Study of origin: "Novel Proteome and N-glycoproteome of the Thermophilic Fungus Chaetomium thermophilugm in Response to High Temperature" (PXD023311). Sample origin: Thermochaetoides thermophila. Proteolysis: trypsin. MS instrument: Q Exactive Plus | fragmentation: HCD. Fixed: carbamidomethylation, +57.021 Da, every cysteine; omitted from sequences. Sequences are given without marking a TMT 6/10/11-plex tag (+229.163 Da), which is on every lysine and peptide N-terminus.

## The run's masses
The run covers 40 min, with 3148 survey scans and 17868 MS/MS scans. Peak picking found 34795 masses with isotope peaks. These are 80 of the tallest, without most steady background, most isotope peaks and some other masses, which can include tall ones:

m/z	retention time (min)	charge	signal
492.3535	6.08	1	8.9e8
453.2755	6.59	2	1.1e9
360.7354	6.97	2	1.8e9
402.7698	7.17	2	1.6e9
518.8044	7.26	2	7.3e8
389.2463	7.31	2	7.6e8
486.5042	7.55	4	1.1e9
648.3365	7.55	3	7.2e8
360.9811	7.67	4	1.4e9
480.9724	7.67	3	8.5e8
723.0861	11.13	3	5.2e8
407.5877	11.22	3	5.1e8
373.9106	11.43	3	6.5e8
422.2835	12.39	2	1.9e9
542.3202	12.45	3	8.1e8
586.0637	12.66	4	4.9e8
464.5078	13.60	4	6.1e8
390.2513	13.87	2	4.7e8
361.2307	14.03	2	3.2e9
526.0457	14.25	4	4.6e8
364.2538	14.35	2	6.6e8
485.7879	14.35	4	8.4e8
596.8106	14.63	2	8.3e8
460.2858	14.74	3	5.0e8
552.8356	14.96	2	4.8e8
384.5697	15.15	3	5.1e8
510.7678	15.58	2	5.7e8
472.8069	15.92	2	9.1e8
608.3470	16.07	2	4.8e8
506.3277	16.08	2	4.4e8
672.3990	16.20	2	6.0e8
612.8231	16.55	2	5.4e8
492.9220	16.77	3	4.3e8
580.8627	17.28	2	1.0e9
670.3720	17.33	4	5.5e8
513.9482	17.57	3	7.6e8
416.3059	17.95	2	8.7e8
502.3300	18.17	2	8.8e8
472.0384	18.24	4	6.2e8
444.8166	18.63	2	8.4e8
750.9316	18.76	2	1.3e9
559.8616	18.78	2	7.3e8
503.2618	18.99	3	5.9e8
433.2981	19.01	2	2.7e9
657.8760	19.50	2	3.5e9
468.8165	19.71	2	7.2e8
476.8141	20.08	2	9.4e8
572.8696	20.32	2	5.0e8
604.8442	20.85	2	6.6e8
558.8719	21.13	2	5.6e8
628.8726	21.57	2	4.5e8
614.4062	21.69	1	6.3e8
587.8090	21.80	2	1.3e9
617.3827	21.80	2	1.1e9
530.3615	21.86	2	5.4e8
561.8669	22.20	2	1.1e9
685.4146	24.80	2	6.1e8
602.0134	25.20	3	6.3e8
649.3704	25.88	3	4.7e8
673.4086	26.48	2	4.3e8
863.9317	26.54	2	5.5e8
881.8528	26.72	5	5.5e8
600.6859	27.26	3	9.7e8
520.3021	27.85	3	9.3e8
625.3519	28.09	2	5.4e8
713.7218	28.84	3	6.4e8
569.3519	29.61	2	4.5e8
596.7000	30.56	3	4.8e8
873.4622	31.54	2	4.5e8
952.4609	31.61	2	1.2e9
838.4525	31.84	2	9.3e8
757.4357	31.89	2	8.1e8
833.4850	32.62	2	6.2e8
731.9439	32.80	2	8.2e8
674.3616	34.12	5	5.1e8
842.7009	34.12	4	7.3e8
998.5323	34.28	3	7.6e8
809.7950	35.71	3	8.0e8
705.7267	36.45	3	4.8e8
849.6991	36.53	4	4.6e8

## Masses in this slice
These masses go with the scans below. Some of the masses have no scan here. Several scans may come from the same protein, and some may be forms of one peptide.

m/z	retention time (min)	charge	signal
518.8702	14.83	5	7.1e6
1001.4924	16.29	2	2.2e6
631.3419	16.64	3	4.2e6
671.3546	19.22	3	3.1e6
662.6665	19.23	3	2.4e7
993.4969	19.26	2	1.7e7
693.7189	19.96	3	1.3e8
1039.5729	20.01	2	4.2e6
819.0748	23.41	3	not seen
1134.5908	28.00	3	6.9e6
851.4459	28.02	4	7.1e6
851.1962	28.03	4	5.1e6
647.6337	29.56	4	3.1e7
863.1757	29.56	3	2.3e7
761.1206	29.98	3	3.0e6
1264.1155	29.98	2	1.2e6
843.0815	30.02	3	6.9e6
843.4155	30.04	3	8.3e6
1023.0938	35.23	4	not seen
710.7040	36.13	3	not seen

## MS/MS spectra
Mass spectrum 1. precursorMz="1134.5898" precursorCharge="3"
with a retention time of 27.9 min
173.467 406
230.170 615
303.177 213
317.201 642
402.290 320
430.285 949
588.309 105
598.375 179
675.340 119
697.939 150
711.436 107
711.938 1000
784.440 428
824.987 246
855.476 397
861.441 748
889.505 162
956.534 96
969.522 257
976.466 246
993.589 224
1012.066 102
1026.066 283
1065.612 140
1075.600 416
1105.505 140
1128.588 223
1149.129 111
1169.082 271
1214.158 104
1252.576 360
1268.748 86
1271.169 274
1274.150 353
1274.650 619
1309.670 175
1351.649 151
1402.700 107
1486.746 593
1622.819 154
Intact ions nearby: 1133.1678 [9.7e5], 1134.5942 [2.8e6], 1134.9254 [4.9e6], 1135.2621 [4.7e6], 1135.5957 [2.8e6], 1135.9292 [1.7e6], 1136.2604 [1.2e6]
Best match: SLPAGEAPIKPEECLVFEDSVSGVEAGR
Estimated probability: 99%
Protein: Uncharacterized protein (CTHT_0031120, G0S489, Chaetomium thermophilum)
Peak identities:
- 230.170: cleaved tag
- 303.177: y(3)
- 317.201: b(1)
- 402.290: a(2)
- 430.285: b(2)
- 588.309: y(6)
- 598.375: b(4)
- 675.340: y(7)
- 711.938: b(10)²⁺
- 784.440: b(6)
- 824.987: b(12)²⁺
- 855.476: b(7)
- 861.441: y(9)
- 889.505: b(13)²⁺
- 969.522: b(14)²⁺
- 976.466: y(10)
- 1026.066: b(15)²⁺
- 1065.612: b(9)
- 1075.600: b(16)²⁺
- 1105.505: y(11)
- 1128.588: precursor-H2O³⁺
- 1149.129: b(17)²⁺
- 1169.082: y(19)²⁺
- 1252.576: y(12)
- 1271.169: b(19)²⁺
- 1274.150: y(21)²⁺
- 1274.650: y(21)²⁺+i
- 1309.670: y(22)²⁺
- 1351.649: y(13)
- 1402.700: y(24)²⁺
- 1486.746: y(26)²⁺

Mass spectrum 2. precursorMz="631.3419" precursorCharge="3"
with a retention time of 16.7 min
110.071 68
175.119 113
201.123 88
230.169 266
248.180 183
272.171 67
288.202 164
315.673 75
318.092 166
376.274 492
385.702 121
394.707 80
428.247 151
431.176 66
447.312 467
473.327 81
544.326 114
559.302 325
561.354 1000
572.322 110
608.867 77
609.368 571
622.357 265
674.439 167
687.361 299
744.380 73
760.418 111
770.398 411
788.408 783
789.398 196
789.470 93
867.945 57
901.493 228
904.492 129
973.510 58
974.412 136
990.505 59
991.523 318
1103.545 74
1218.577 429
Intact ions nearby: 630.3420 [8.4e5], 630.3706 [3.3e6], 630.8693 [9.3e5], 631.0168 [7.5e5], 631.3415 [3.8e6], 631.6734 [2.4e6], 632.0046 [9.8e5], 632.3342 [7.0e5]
Best match: NSQAGTISDDINAK
Estimated probability: 99%
Protein: Uncharacterized protein (CTHT_0062720, G0SE73, Chaetomium thermophilum)
Peak identities:
- 201.123: internal-IS
- 230.169: cleaved tag
- 318.092: internal-SDD
- 376.274: y(1)
- 431.176: internal-ISDD
- 447.312: y(2)
- 544.326: y(3)-NH3
- 559.302: b(3)
- 561.354: y(3)
- 674.439: y(4)
- 687.361: b(5)
- 760.418: a(6)
- 770.398: b(6)-H2O
- 788.408: b(6)
- 789.470: y(5)
- 901.493: b(7)
- 904.492: y(6)
- 973.510: y(7)-H2O
- 991.523: y(7)
- 1103.545: b(9)
- 1218.577: b(10)

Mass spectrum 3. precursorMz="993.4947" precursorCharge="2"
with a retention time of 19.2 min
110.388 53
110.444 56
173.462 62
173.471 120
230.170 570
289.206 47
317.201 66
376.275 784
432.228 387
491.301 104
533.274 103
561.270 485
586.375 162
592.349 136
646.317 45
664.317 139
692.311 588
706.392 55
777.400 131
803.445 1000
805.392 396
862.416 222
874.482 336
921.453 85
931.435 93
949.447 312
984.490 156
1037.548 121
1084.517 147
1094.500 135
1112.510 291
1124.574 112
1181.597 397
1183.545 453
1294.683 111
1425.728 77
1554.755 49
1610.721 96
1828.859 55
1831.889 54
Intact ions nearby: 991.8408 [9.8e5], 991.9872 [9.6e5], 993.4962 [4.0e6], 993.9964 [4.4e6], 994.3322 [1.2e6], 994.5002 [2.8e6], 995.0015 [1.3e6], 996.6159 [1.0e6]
Best match: SDEMIGSYAPNTDK
Estimated probability: 99%
Protein: Rho GDP-dissociation inhibitor-like protein (CTHT_0036910, G0S7N0, Chaetomium thermophilum)
Peak identities:
- 230.170: cleaved tag
- 289.206: a(1)
- 317.201: b(1)
- 376.275: y(1)
- 432.228: b(2)
- 491.301: y(2)
- 533.274: a(3)
- 561.270: b(3)
- 592.349: y(3)
- 664.317: a(4)
- 692.311: b(4)
- 706.392: y(4)
- 777.400: a(5)
- 803.445: y(5)
- 805.392: b(5)
- 862.416: b(6)
- 874.482: y(6)
- 921.453: a(7)
- 931.435: b(7)-H2O
- 949.447: b(7)
- 984.490: precursor-H2O²⁺
- 1037.548: y(7)
- 1084.517: a(8)
- 1094.500: b(8)-H2O
- 1112.510: b(8)
- 1124.574: y(8)
- 1181.597: y(9)
- 1183.545: b(9)
- 1294.683: y(10)
- 1425.728: y(11)
- 1554.755: y(12)
- 1610.721: b(13)

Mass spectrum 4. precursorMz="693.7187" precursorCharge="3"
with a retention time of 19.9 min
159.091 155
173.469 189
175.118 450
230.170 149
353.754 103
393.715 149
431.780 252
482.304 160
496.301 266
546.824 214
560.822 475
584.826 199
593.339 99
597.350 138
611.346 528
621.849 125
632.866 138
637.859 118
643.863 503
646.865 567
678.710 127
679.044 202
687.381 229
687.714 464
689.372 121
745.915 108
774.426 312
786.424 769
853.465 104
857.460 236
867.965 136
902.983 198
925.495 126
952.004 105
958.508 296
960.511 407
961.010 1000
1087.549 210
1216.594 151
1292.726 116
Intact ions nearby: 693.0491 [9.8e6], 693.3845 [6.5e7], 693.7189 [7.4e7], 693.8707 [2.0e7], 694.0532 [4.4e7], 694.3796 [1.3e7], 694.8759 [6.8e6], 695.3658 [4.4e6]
Best match: KFQEETAPTGWAVR isolated at M+1
Estimated probability: 99%
Protein: Rho GDP-dissociation inhibitor-like protein (CTHT_0036910, G0S7N0, Chaetomium thermophilum)
Peak identities:
- 159.091: imm W
- 175.118: y(1)
- 230.170: cleaved tag
- 393.715: y(7)²⁺
- 431.780: b(3)²⁺
- 496.301: b(4)²⁺
- 560.822: b(5)²⁺
- 611.346: b(6)²⁺
- 637.859: b(7)-H2O²⁺
- 646.865: b(7)²⁺
- 687.381: precursor-H2O³⁺
- 687.714: precursor-NH3³⁺
- 689.372: y(6)
- 745.915: b(9)²⁺
- 774.426: b(10)²⁺
- 786.424: y(7)
- 857.460: y(8)
- 902.983: b(12)²⁺
- 958.508: y(9)
- 1087.549: y(10)
- 1216.594: y(11)
- 1292.726: b(7)

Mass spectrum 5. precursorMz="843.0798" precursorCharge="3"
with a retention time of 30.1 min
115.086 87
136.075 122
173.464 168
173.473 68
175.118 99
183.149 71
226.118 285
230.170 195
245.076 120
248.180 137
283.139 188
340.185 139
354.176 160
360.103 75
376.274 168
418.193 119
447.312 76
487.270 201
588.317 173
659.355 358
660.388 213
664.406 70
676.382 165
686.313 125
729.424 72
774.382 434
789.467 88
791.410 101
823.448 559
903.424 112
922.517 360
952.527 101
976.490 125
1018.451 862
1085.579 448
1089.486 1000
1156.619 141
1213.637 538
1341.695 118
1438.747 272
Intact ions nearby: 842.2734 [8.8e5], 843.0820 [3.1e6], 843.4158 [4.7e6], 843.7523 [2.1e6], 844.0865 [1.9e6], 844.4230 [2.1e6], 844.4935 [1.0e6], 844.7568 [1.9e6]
Best match: AADTADEDAPQGAYVYGMLIAR
Estimated probability: 99%
Protein: Chitin synthase-like protein (CTHT_0049020, G0SB61, Chaetomium thermophilum)
Peak identities:
- 136.075: imm Y
- 175.118: y(1)
- 226.118: internal-PQ
- 230.170: cleaved tag
- 245.076: internal-DE
- 283.139: internal-PQG
- 354.176: internal-APQG
- 360.103: internal-DED
- 487.270: b(3)
- 588.317: b(4)
- 659.355: b(5)
- 660.388: y(6)
- 774.382: b(6)
- 823.448: y(7)
- 903.424: b(7)
- 922.517: y(8)
- 1018.451: b(8)
- 1085.579: y(9)
- 1089.486: b(9)
- 1156.619: y(10)
- 1213.637: y(11)
- 1341.695: y(12)
- 1438.747: y(13)

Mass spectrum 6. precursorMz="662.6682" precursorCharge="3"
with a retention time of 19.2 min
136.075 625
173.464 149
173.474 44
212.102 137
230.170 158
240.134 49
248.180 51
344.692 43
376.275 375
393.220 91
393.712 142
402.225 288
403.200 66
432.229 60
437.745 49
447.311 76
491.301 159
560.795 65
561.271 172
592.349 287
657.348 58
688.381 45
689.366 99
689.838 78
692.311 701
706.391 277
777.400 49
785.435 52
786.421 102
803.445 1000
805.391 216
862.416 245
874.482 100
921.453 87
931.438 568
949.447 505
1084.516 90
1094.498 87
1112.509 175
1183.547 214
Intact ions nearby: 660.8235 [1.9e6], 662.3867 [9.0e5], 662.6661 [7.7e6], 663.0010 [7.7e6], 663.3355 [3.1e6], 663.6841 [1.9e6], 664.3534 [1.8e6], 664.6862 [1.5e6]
Same neutral mass as scan 3, in a different charge state and at about the same time. The peaks in common include that scan's b(8), b(9), y(1), y(2), y(3), y(4), y(5) and y(6).
Best match: SDEMIGSYAPNTDK
Estimated probability: 99%
Protein: Rho GDP-dissociation inhibitor-like protein (CTHT_0036910, G0S7N0, Chaetomium thermophilum)
Peak identities:
- 136.075: imm Y
- 212.102: internal-PN
- 230.170: cleaved tag
- 344.692: y(4)-H2O²⁺
- 376.275: y(1)
- 393.220: y(5)-H2O²⁺
- 393.712: y(5)-NH3²⁺
- 402.225: y(5)²⁺
- 432.229: b(2)
- 437.745: y(6)²⁺
- 491.301: y(2)
- 561.271: b(3)
- 592.349: y(3)
- 688.381: y(4)-H2O
- 689.366: y(4)-NH3
- 692.311: b(4)
- 706.391: y(4)
- 777.400: a(5)
- 785.435: y(5)-H2O
- 786.421: y(5)-NH3
- 803.445: y(5)
- 805.391: b(5)
- 862.416: b(6)
- 874.482: y(6)
- 921.453: a(7)
- 931.438: b(7)-H2O
- 949.447: b(7)
- 1084.516: a(8)
- 1094.498: b(8)-H2O
- 1112.509: b(8)
- 1183.547: b(9)

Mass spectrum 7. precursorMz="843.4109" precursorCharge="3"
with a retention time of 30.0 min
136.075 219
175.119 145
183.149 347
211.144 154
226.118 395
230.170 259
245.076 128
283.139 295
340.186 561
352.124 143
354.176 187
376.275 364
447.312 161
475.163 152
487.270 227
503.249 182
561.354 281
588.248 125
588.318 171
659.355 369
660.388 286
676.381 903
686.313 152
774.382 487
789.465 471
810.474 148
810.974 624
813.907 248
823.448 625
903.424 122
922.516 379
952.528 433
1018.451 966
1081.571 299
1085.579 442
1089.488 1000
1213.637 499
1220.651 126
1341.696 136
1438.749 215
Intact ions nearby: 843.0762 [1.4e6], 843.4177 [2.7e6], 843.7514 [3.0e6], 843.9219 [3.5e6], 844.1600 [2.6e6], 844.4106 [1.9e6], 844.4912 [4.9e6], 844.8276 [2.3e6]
Best match: AADTADEDAPQGAYVYGMLIAR isolated at M+1
Estimated probability: 99%
Protein: Chitin synthase-like protein (CTHT_0049020, G0SB61, Chaetomium thermophilum)
Peak identities:
- 136.075: imm Y
- 175.119: y(1)
- 226.118: internal-PQ
- 230.170: cleaved tag
- 245.076: internal-DE
- 283.139: internal-PQG
- 354.176: internal-APQG
- 487.270: b(3)
- 588.318: b(4)
- 659.355: b(5)
- 660.388: y(6)
- 774.382: b(6)
- 823.448: y(7)
- 903.424: b(7)
- 922.516: y(8)
- 1018.451: b(8)
- 1085.579: y(9)
- 1089.488: b(9)
- 1213.637: y(11)
- 1341.696: y(12)
- 1438.749: y(13)

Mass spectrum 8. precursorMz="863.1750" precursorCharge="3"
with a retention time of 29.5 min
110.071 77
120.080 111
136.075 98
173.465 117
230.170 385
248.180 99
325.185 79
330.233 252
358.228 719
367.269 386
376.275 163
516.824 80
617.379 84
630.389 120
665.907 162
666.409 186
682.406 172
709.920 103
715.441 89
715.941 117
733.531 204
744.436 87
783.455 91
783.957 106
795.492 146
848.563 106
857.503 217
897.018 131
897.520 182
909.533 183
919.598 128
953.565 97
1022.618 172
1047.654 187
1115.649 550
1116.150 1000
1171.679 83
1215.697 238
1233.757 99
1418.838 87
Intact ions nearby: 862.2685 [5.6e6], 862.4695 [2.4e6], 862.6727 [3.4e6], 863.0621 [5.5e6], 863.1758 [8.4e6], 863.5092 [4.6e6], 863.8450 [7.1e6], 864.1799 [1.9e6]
Best match: QPGGLLGGLFGQSVQADKK
Estimated probability: 99%
Protein: Putative inorganic phosphate transporter protein (CTHT_0007540, G0RYQ7, Chaetomium thermophilum)
Peak identities:
- 120.080: imm F
- 230.170: cleaved tag
- 325.185: internal-PGGL
- 330.233: a(1)
- 358.228: b(1)
- 367.269: y(2)²⁺
- 376.275: y(1)
- 617.379: y(7)²⁺
- 682.406: b(5)
- 709.920: y(9)²⁺
- 733.531: y(2)
- 783.455: y(10)²⁺
- 783.957: y(10)²⁺+i
- 795.492: b(6)
- 848.563: y(3)
- 857.503: precursor-NH3³⁺
- 897.018: y(13)²⁺
- 897.520: y(13)²⁺+i
- 909.533: b(8)
- 919.598: y(4)
- 953.565: y(14)²⁺
- 1022.618: b(9)
- 1047.654: y(5)
- 1115.649: y(18)²⁺
- 1116.150: y(18)²⁺+i
- 1233.757: y(7)
- 1418.838: y(9)

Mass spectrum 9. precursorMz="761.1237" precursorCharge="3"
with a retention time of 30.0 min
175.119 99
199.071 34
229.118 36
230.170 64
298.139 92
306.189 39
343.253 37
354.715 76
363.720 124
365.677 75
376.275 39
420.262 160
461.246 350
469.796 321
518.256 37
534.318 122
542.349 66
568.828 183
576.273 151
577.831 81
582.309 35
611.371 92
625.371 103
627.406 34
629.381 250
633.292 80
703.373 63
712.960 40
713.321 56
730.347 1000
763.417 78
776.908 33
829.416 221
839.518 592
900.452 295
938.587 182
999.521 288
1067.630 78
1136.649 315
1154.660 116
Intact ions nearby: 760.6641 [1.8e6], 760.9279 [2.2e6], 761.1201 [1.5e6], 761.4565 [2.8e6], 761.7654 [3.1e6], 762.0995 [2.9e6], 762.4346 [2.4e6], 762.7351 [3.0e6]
Best match: TTKPLPGVVALLN[+0.9840]DLDR
Estimated probability: 45%
Could also be: TTKPLPGVVALLNDLDR isolated at M+1 (5%)
The 1 Da shift has two readings: isotope or deamidation.
Protein: Uncharacterized protein (CTHT_0031120, G0S489, Chaetomium thermophilum), if the peptide is right
Peak identities, assuming the first:
- 175.119: y(1)
- 230.170: cleaved tag
- 518.256: y(4)
- 633.292: y(5)

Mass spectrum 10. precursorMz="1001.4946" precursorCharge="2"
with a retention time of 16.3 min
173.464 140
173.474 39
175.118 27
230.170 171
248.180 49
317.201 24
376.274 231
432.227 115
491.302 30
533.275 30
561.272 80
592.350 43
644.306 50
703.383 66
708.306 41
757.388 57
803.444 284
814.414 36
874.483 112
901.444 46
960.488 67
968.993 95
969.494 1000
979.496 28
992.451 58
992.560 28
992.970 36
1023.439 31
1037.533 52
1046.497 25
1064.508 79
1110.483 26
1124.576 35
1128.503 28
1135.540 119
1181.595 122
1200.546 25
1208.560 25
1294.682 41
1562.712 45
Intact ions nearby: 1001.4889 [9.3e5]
Compared with scan 6, the neutral mass is about 15.99 Da heavier. The peaks in common include that scan's b(2), b(3), y(1), y(2), y(3), y(5) and y(6). Moved by the same mass: that scan's b(4) to 708.306, b(8) to 1128.503.
Best match: SDEM[+15.9949]IGSYAPNTDK
Estimated probability: 99%
Protein: Rho GDP-dissociation inhibitor-like protein (CTHT_0036910, G0S7N0, Chaetomium thermophilum)
Peak identities:
- 230.170: cleaved tag
- 317.201: b(1)
- 376.274: y(1)
- 432.227: b(2)
- 491.302: y(2)
- 533.275: a(3)
- 561.272: b(3)
- 592.350: y(3)
- 644.306: b(4)-CH4SO
- 708.306: b(4)
- 757.388: b(5)-CH4SO
- 803.444: y(5)
- 814.414: b(6)-CH4SO
- 874.483: y(6)
- 901.444: b(7)-CH4SO
- 969.494: precursor-CH4SO²⁺
- 1064.508: b(8)-CH4SO
- 1124.576: y(8)
- 1128.503: b(8)
- 1135.540: b(9)-CH4SO
- 1181.595: y(9)
- 1294.682: y(10)
- 1562.712: b(13)-CH4SO

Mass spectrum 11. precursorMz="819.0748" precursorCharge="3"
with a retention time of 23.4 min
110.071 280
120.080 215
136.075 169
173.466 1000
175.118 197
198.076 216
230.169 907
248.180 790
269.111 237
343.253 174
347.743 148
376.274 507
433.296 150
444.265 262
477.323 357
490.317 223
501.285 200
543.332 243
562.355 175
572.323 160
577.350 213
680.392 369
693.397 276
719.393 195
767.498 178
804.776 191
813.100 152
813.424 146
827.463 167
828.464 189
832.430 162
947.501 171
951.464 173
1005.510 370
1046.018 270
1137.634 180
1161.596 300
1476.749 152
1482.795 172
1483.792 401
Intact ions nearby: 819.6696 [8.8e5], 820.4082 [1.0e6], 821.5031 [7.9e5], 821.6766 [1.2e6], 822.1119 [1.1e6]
Best match: VDVHFPSCYNPNAGLTNYR isolated at M+2
Estimated probability: 70%
Protein: DUF1996 domain-containing protein (CTHT_0027450, G0S751, Chaetomium thermophilum), if the peptide is right
Peak identities:
- 110.071: imm H
- 120.080: imm F
- 136.075: imm Y
- 175.118: y(1)
- 230.169: cleaved tag
- 444.265: b(2)
- 543.332: b(3)
- 680.392: b(4)
- 827.463: b(5)
- 828.464: b(5)+i
- 1005.510: y(9)

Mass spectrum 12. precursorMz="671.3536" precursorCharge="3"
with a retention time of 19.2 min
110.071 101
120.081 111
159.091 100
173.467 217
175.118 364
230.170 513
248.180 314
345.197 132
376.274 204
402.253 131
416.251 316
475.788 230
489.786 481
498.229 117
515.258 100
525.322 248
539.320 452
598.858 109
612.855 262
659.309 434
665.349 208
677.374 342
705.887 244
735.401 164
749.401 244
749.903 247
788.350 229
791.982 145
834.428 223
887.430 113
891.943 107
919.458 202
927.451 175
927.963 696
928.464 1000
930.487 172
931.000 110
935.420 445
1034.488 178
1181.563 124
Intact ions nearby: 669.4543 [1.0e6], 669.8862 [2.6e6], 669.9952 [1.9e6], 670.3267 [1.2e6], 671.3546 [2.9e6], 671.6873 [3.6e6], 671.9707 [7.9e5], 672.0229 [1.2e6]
Best match: DKEFVFEGSPNER
Estimated probability: 99%
Protein: Dedicator of cytokinesis protein 1 (CTHT_0015580, G0S212, Chaetomium thermophilum)
Peak identities:
- 120.081: imm F
- 175.118: y(1)
- 230.170: cleaved tag
- 345.197: b(1)
- 416.251: b(3)²⁺
- 489.786: b(4)²⁺
- 498.229: y(4)-NH3
- 515.258: y(4)
- 539.320: b(5)²⁺
- 612.855: b(6)²⁺
- 659.309: y(6)
- 665.349: precursor-H2O³⁺
- 677.374: b(7)²⁺
- 705.887: b(8)²⁺
- 749.401: b(9)²⁺
- 749.903: b(9)²⁺+i
- 788.350: y(7)
- 834.428: y(12)²⁺
- 935.420: y(8)
- 1034.488: y(9)
- 1181.563: y(10)

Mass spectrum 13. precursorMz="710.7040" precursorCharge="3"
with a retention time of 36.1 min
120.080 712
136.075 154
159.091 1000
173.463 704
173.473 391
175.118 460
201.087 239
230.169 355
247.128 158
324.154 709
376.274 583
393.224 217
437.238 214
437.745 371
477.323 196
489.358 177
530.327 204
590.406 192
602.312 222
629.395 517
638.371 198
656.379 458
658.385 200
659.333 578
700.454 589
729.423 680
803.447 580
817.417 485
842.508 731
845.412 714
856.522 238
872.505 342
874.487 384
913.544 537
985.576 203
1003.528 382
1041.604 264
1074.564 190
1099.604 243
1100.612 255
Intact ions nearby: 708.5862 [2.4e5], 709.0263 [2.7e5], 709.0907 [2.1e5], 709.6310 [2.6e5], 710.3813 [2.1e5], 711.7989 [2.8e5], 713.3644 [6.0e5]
Best match: AWDGWWNENIVELIR
Estimated probability: 99%
Protein: Swiss Army Knife RNA repair protein HAD domain-containing protein (CTHT_0048850, G0SB46, Chaetomium thermophilum)
Peak identities:
- 159.091: imm W
- 175.118: y(1)
- 230.169: cleaved tag
- 530.327: y(4)
- 602.312: b(3)
- 629.395: y(5)
- 659.333: b(4)
- 817.417: a(5)
- 845.412: b(5)
- 856.522: y(7)
- 1099.604: y(9)
- 1100.612: y(9)+i

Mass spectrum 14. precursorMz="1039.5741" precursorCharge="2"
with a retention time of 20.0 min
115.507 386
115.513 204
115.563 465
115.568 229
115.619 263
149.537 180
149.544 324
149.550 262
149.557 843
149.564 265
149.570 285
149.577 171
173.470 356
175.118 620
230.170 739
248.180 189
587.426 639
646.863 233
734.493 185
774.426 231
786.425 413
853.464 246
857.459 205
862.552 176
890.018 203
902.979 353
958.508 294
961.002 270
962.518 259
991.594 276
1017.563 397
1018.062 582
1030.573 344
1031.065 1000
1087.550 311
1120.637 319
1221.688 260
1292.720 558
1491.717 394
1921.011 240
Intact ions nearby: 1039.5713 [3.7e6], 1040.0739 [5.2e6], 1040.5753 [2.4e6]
Best match: KFQEETAPTGWAVR
Estimated probability: 99%
Protein: Rho GDP-dissociation inhibitor-like protein (CTHT_0036910, G0S7N0, Chaetomium thermophilum)
Peak identities:
- 175.118: y(1)
- 230.170: cleaved tag
- 587.426: b(1)
- 646.863: b(7)²⁺
- 734.493: b(2)
- 774.426: b(10)²⁺
- 786.425: y(7)
- 857.459: y(8)
- 862.552: b(3)
- 902.979: b(12)²⁺
- 958.508: y(9)
- 991.594: b(4)
- 1030.573: precursor-H2O²⁺
- 1031.065: precursor-NH3²⁺
- 1087.550: y(10)
- 1120.637: b(5)
- 1221.688: b(6)
- 1292.720: b(7)
- 1491.717: y(13)

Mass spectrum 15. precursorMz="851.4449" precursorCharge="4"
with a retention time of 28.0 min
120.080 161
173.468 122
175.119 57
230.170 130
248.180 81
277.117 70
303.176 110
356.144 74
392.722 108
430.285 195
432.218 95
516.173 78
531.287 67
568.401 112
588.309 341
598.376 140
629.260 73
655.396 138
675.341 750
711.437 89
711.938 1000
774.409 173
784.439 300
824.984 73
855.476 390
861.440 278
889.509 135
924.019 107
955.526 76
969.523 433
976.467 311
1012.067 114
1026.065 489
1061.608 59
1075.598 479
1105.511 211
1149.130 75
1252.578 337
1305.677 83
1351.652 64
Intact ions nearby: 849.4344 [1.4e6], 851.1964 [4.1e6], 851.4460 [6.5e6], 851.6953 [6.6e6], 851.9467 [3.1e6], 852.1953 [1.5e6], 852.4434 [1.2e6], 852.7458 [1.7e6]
Best match: SLPAGEAPIKPEECLVFEDSVSGVEAGR isolated at M+1
Estimated probability: 99%
Protein: Uncharacterized protein (CTHT_0031120, G0S489, Chaetomium thermophilum)
Peak identities:
- 120.080: imm F
- 175.119: y(1)
- 230.170: cleaved tag
- 277.117: internal-FE
- 303.176: y(3)
- 356.144: internal-PEE
- 430.285: b(2)
- 432.218: y(4)
- 516.173: internal-PEEC
- 531.287: y(5)
- 568.401: internal-PIK
- 588.309: y(6)
- 598.376: b(4)
- 629.260: internal-PEECL
- 655.396: b(5)
- 675.341: y(7)
- 711.938: b(10)²⁺
- 774.409: y(8)
- 784.439: b(6)
- 824.984: b(12)²⁺
- 855.476: b(7)
- 861.440: y(9)
- 889.509: b(13)²⁺
- 969.523: b(14)²⁺
- 976.467: y(10)
- 1026.065: b(15)²⁺
- 1075.598: b(16)²⁺
- 1105.511: y(11)
- 1149.130: b(17)²⁺
- 1252.578: y(12)
- 1305.677: b(20)-H2O²⁺
- 1351.652: y(13)

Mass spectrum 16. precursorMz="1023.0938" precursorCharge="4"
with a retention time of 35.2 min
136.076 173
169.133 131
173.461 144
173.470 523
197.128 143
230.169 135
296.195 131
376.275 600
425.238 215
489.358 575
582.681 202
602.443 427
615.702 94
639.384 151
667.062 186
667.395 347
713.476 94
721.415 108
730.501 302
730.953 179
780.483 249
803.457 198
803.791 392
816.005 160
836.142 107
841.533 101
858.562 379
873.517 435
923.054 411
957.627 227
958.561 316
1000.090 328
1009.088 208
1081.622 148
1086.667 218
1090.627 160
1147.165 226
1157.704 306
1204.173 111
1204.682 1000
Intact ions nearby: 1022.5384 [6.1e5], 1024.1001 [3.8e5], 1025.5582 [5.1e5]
Best match: GPIKHEVIQVADVATYLDPVVEVAEVQQIIK isolated at M+1
Estimated probability: 99%
Protein: Swiss Army Knife RNA repair protein HAD domain-containing protein (CTHT_0048850, G0SB46, Chaetomium thermophilum)
Peak identities:
- 136.076: imm Y
- 169.133: internal-PV-CO
- 197.128: internal-PV
- 230.169: cleaved tag
- 296.195: internal-PVV
- 376.275: y(1)
- 425.238: internal-LDPV
- 489.358: y(2)
- 582.681: b(12)³⁺
- 602.443: y(3)
- 615.702: b(13)³⁺
- 639.384: b(14)³⁺
- 713.476: y(4)-NH3
- 730.501: y(4)
- 730.953: b(9)²⁺
- 780.483: b(10)²⁺
- 803.457: b(18)³⁺
- 803.791: b(18)³⁺+i
- 816.005: b(11)²⁺
- 841.533: y(5)-NH3
- 858.562: y(5)
- 873.517: b(12)²⁺
- 923.054: b(13)²⁺
- 957.627: y(6)
- 1000.090: b(15)-H2O²⁺
- 1009.088: b(15)²⁺
- 1081.622: b(16)-H2O²⁺
- 1086.667: y(7)
- 1090.627: b(16)²⁺
- 1147.165: b(17)²⁺
- 1157.704: y(8)
- 1204.682: b(18)²⁺

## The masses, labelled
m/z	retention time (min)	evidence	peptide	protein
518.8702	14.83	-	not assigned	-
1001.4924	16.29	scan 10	SDEM[+15.9949]IGSYAPNTDK	Rho GDP-dissociation inhibitor-like protein (G0S7N0)
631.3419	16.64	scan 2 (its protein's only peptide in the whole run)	NSQAGTISDDINAK	Uncharacterized protein (G0SE73) (rests on one peptide)
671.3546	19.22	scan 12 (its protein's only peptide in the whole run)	DKEFVFEGSPNER	Dedicator of cytokinesis protein 1 (G0S212) (rests on one peptide)
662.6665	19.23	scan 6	SDEMIGSYAPNTDK	Rho GDP-dissociation inhibitor-like protein (G0S7N0)
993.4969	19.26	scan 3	SDEMIGSYAPNTDK	Rho GDP-dissociation inhibitor-like protein (G0S7N0)
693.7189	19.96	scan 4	KFQEETAPTGWAVR isolated at M+1	Rho GDP-dissociation inhibitor-like protein (G0S7N0)
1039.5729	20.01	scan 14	KFQEETAPTGWAVR	Rho GDP-dissociation inhibitor-like protein (G0S7N0)
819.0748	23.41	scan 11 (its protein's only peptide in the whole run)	VDVHFPSCYNPNAGLTNYR isolated at M+2 (uncertain)	DUF1996 domain-containing protein (G0S751), if the peptide is right (rests on one peptide)
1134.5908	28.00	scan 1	SLPAGEAPIKPEECLVFEDSVSGVEAGR	Uncharacterized protein (G0S489)
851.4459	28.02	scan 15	SLPAGEAPIKPEECLVFEDSVSGVEAGR isolated at M+1	Uncharacterized protein (G0S489)
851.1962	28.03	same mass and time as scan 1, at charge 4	SLPAGEAPIKPEECLVFEDSVSGVEAGR	Uncharacterized protein (G0S489)
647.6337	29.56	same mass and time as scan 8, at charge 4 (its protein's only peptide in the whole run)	QPGGLLGGLFGQSVQADKK	Putative inorganic phosphate transporter protein (G0RYQ7) (rests on one peptide)
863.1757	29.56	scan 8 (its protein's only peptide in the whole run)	QPGGLLGGLFGQSVQADKK	Putative inorganic phosphate transporter protein (G0RYQ7) (rests on one peptide)
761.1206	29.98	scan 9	TTKPLPGVVALLN[+0.9840]DLDR (only a guess)	Uncharacterized protein (G0S489), if the peptide is right
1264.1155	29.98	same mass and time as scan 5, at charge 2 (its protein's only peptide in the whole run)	AADTADEDAPQGAYVYGMLIAR	Chitin synthase-like protein (G0SB61) (rests on one peptide)
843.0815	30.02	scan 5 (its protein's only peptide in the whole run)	AADTADEDAPQGAYVYGMLIAR	Chitin synthase-like protein (G0SB61) (rests on one peptide)
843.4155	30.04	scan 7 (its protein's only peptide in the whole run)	AADTADEDAPQGAYVYGMLIAR isolated at M+1	Chitin synthase-like protein (G0SB61) (rests on one peptide)
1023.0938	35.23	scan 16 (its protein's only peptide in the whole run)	GPIKHEVIQVADVATYLDPVVEVAEVQQIIK isolated at M+1	Swiss Army Knife RNA repair protein HAD domain-containing protein (G0SB46) (rests on one peptide)
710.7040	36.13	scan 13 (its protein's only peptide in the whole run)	AWDGWWNENIVELIR	Swiss Army Knife RNA repair protein HAD domain-containing protein (G0SB46) (rests on one peptide)

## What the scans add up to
- Scans 3, 4, 6, 10 and 14: 2 peptides of Rho GDP-dissociation inhibitor-like protein (CTHT_0036910, G0S7N0, Chaetomium thermophilum). These scans cover residues 162-175 and 182-195 of its 225 residues.
- Scans 13 and 16: 2 peptides of Swiss Army Knife RNA repair protein HAD domain-containing protein (CTHT_0048850, G0SB46, Chaetomium thermophilum). These scans cover residues 151-165 and 276-306 of its 676 residues.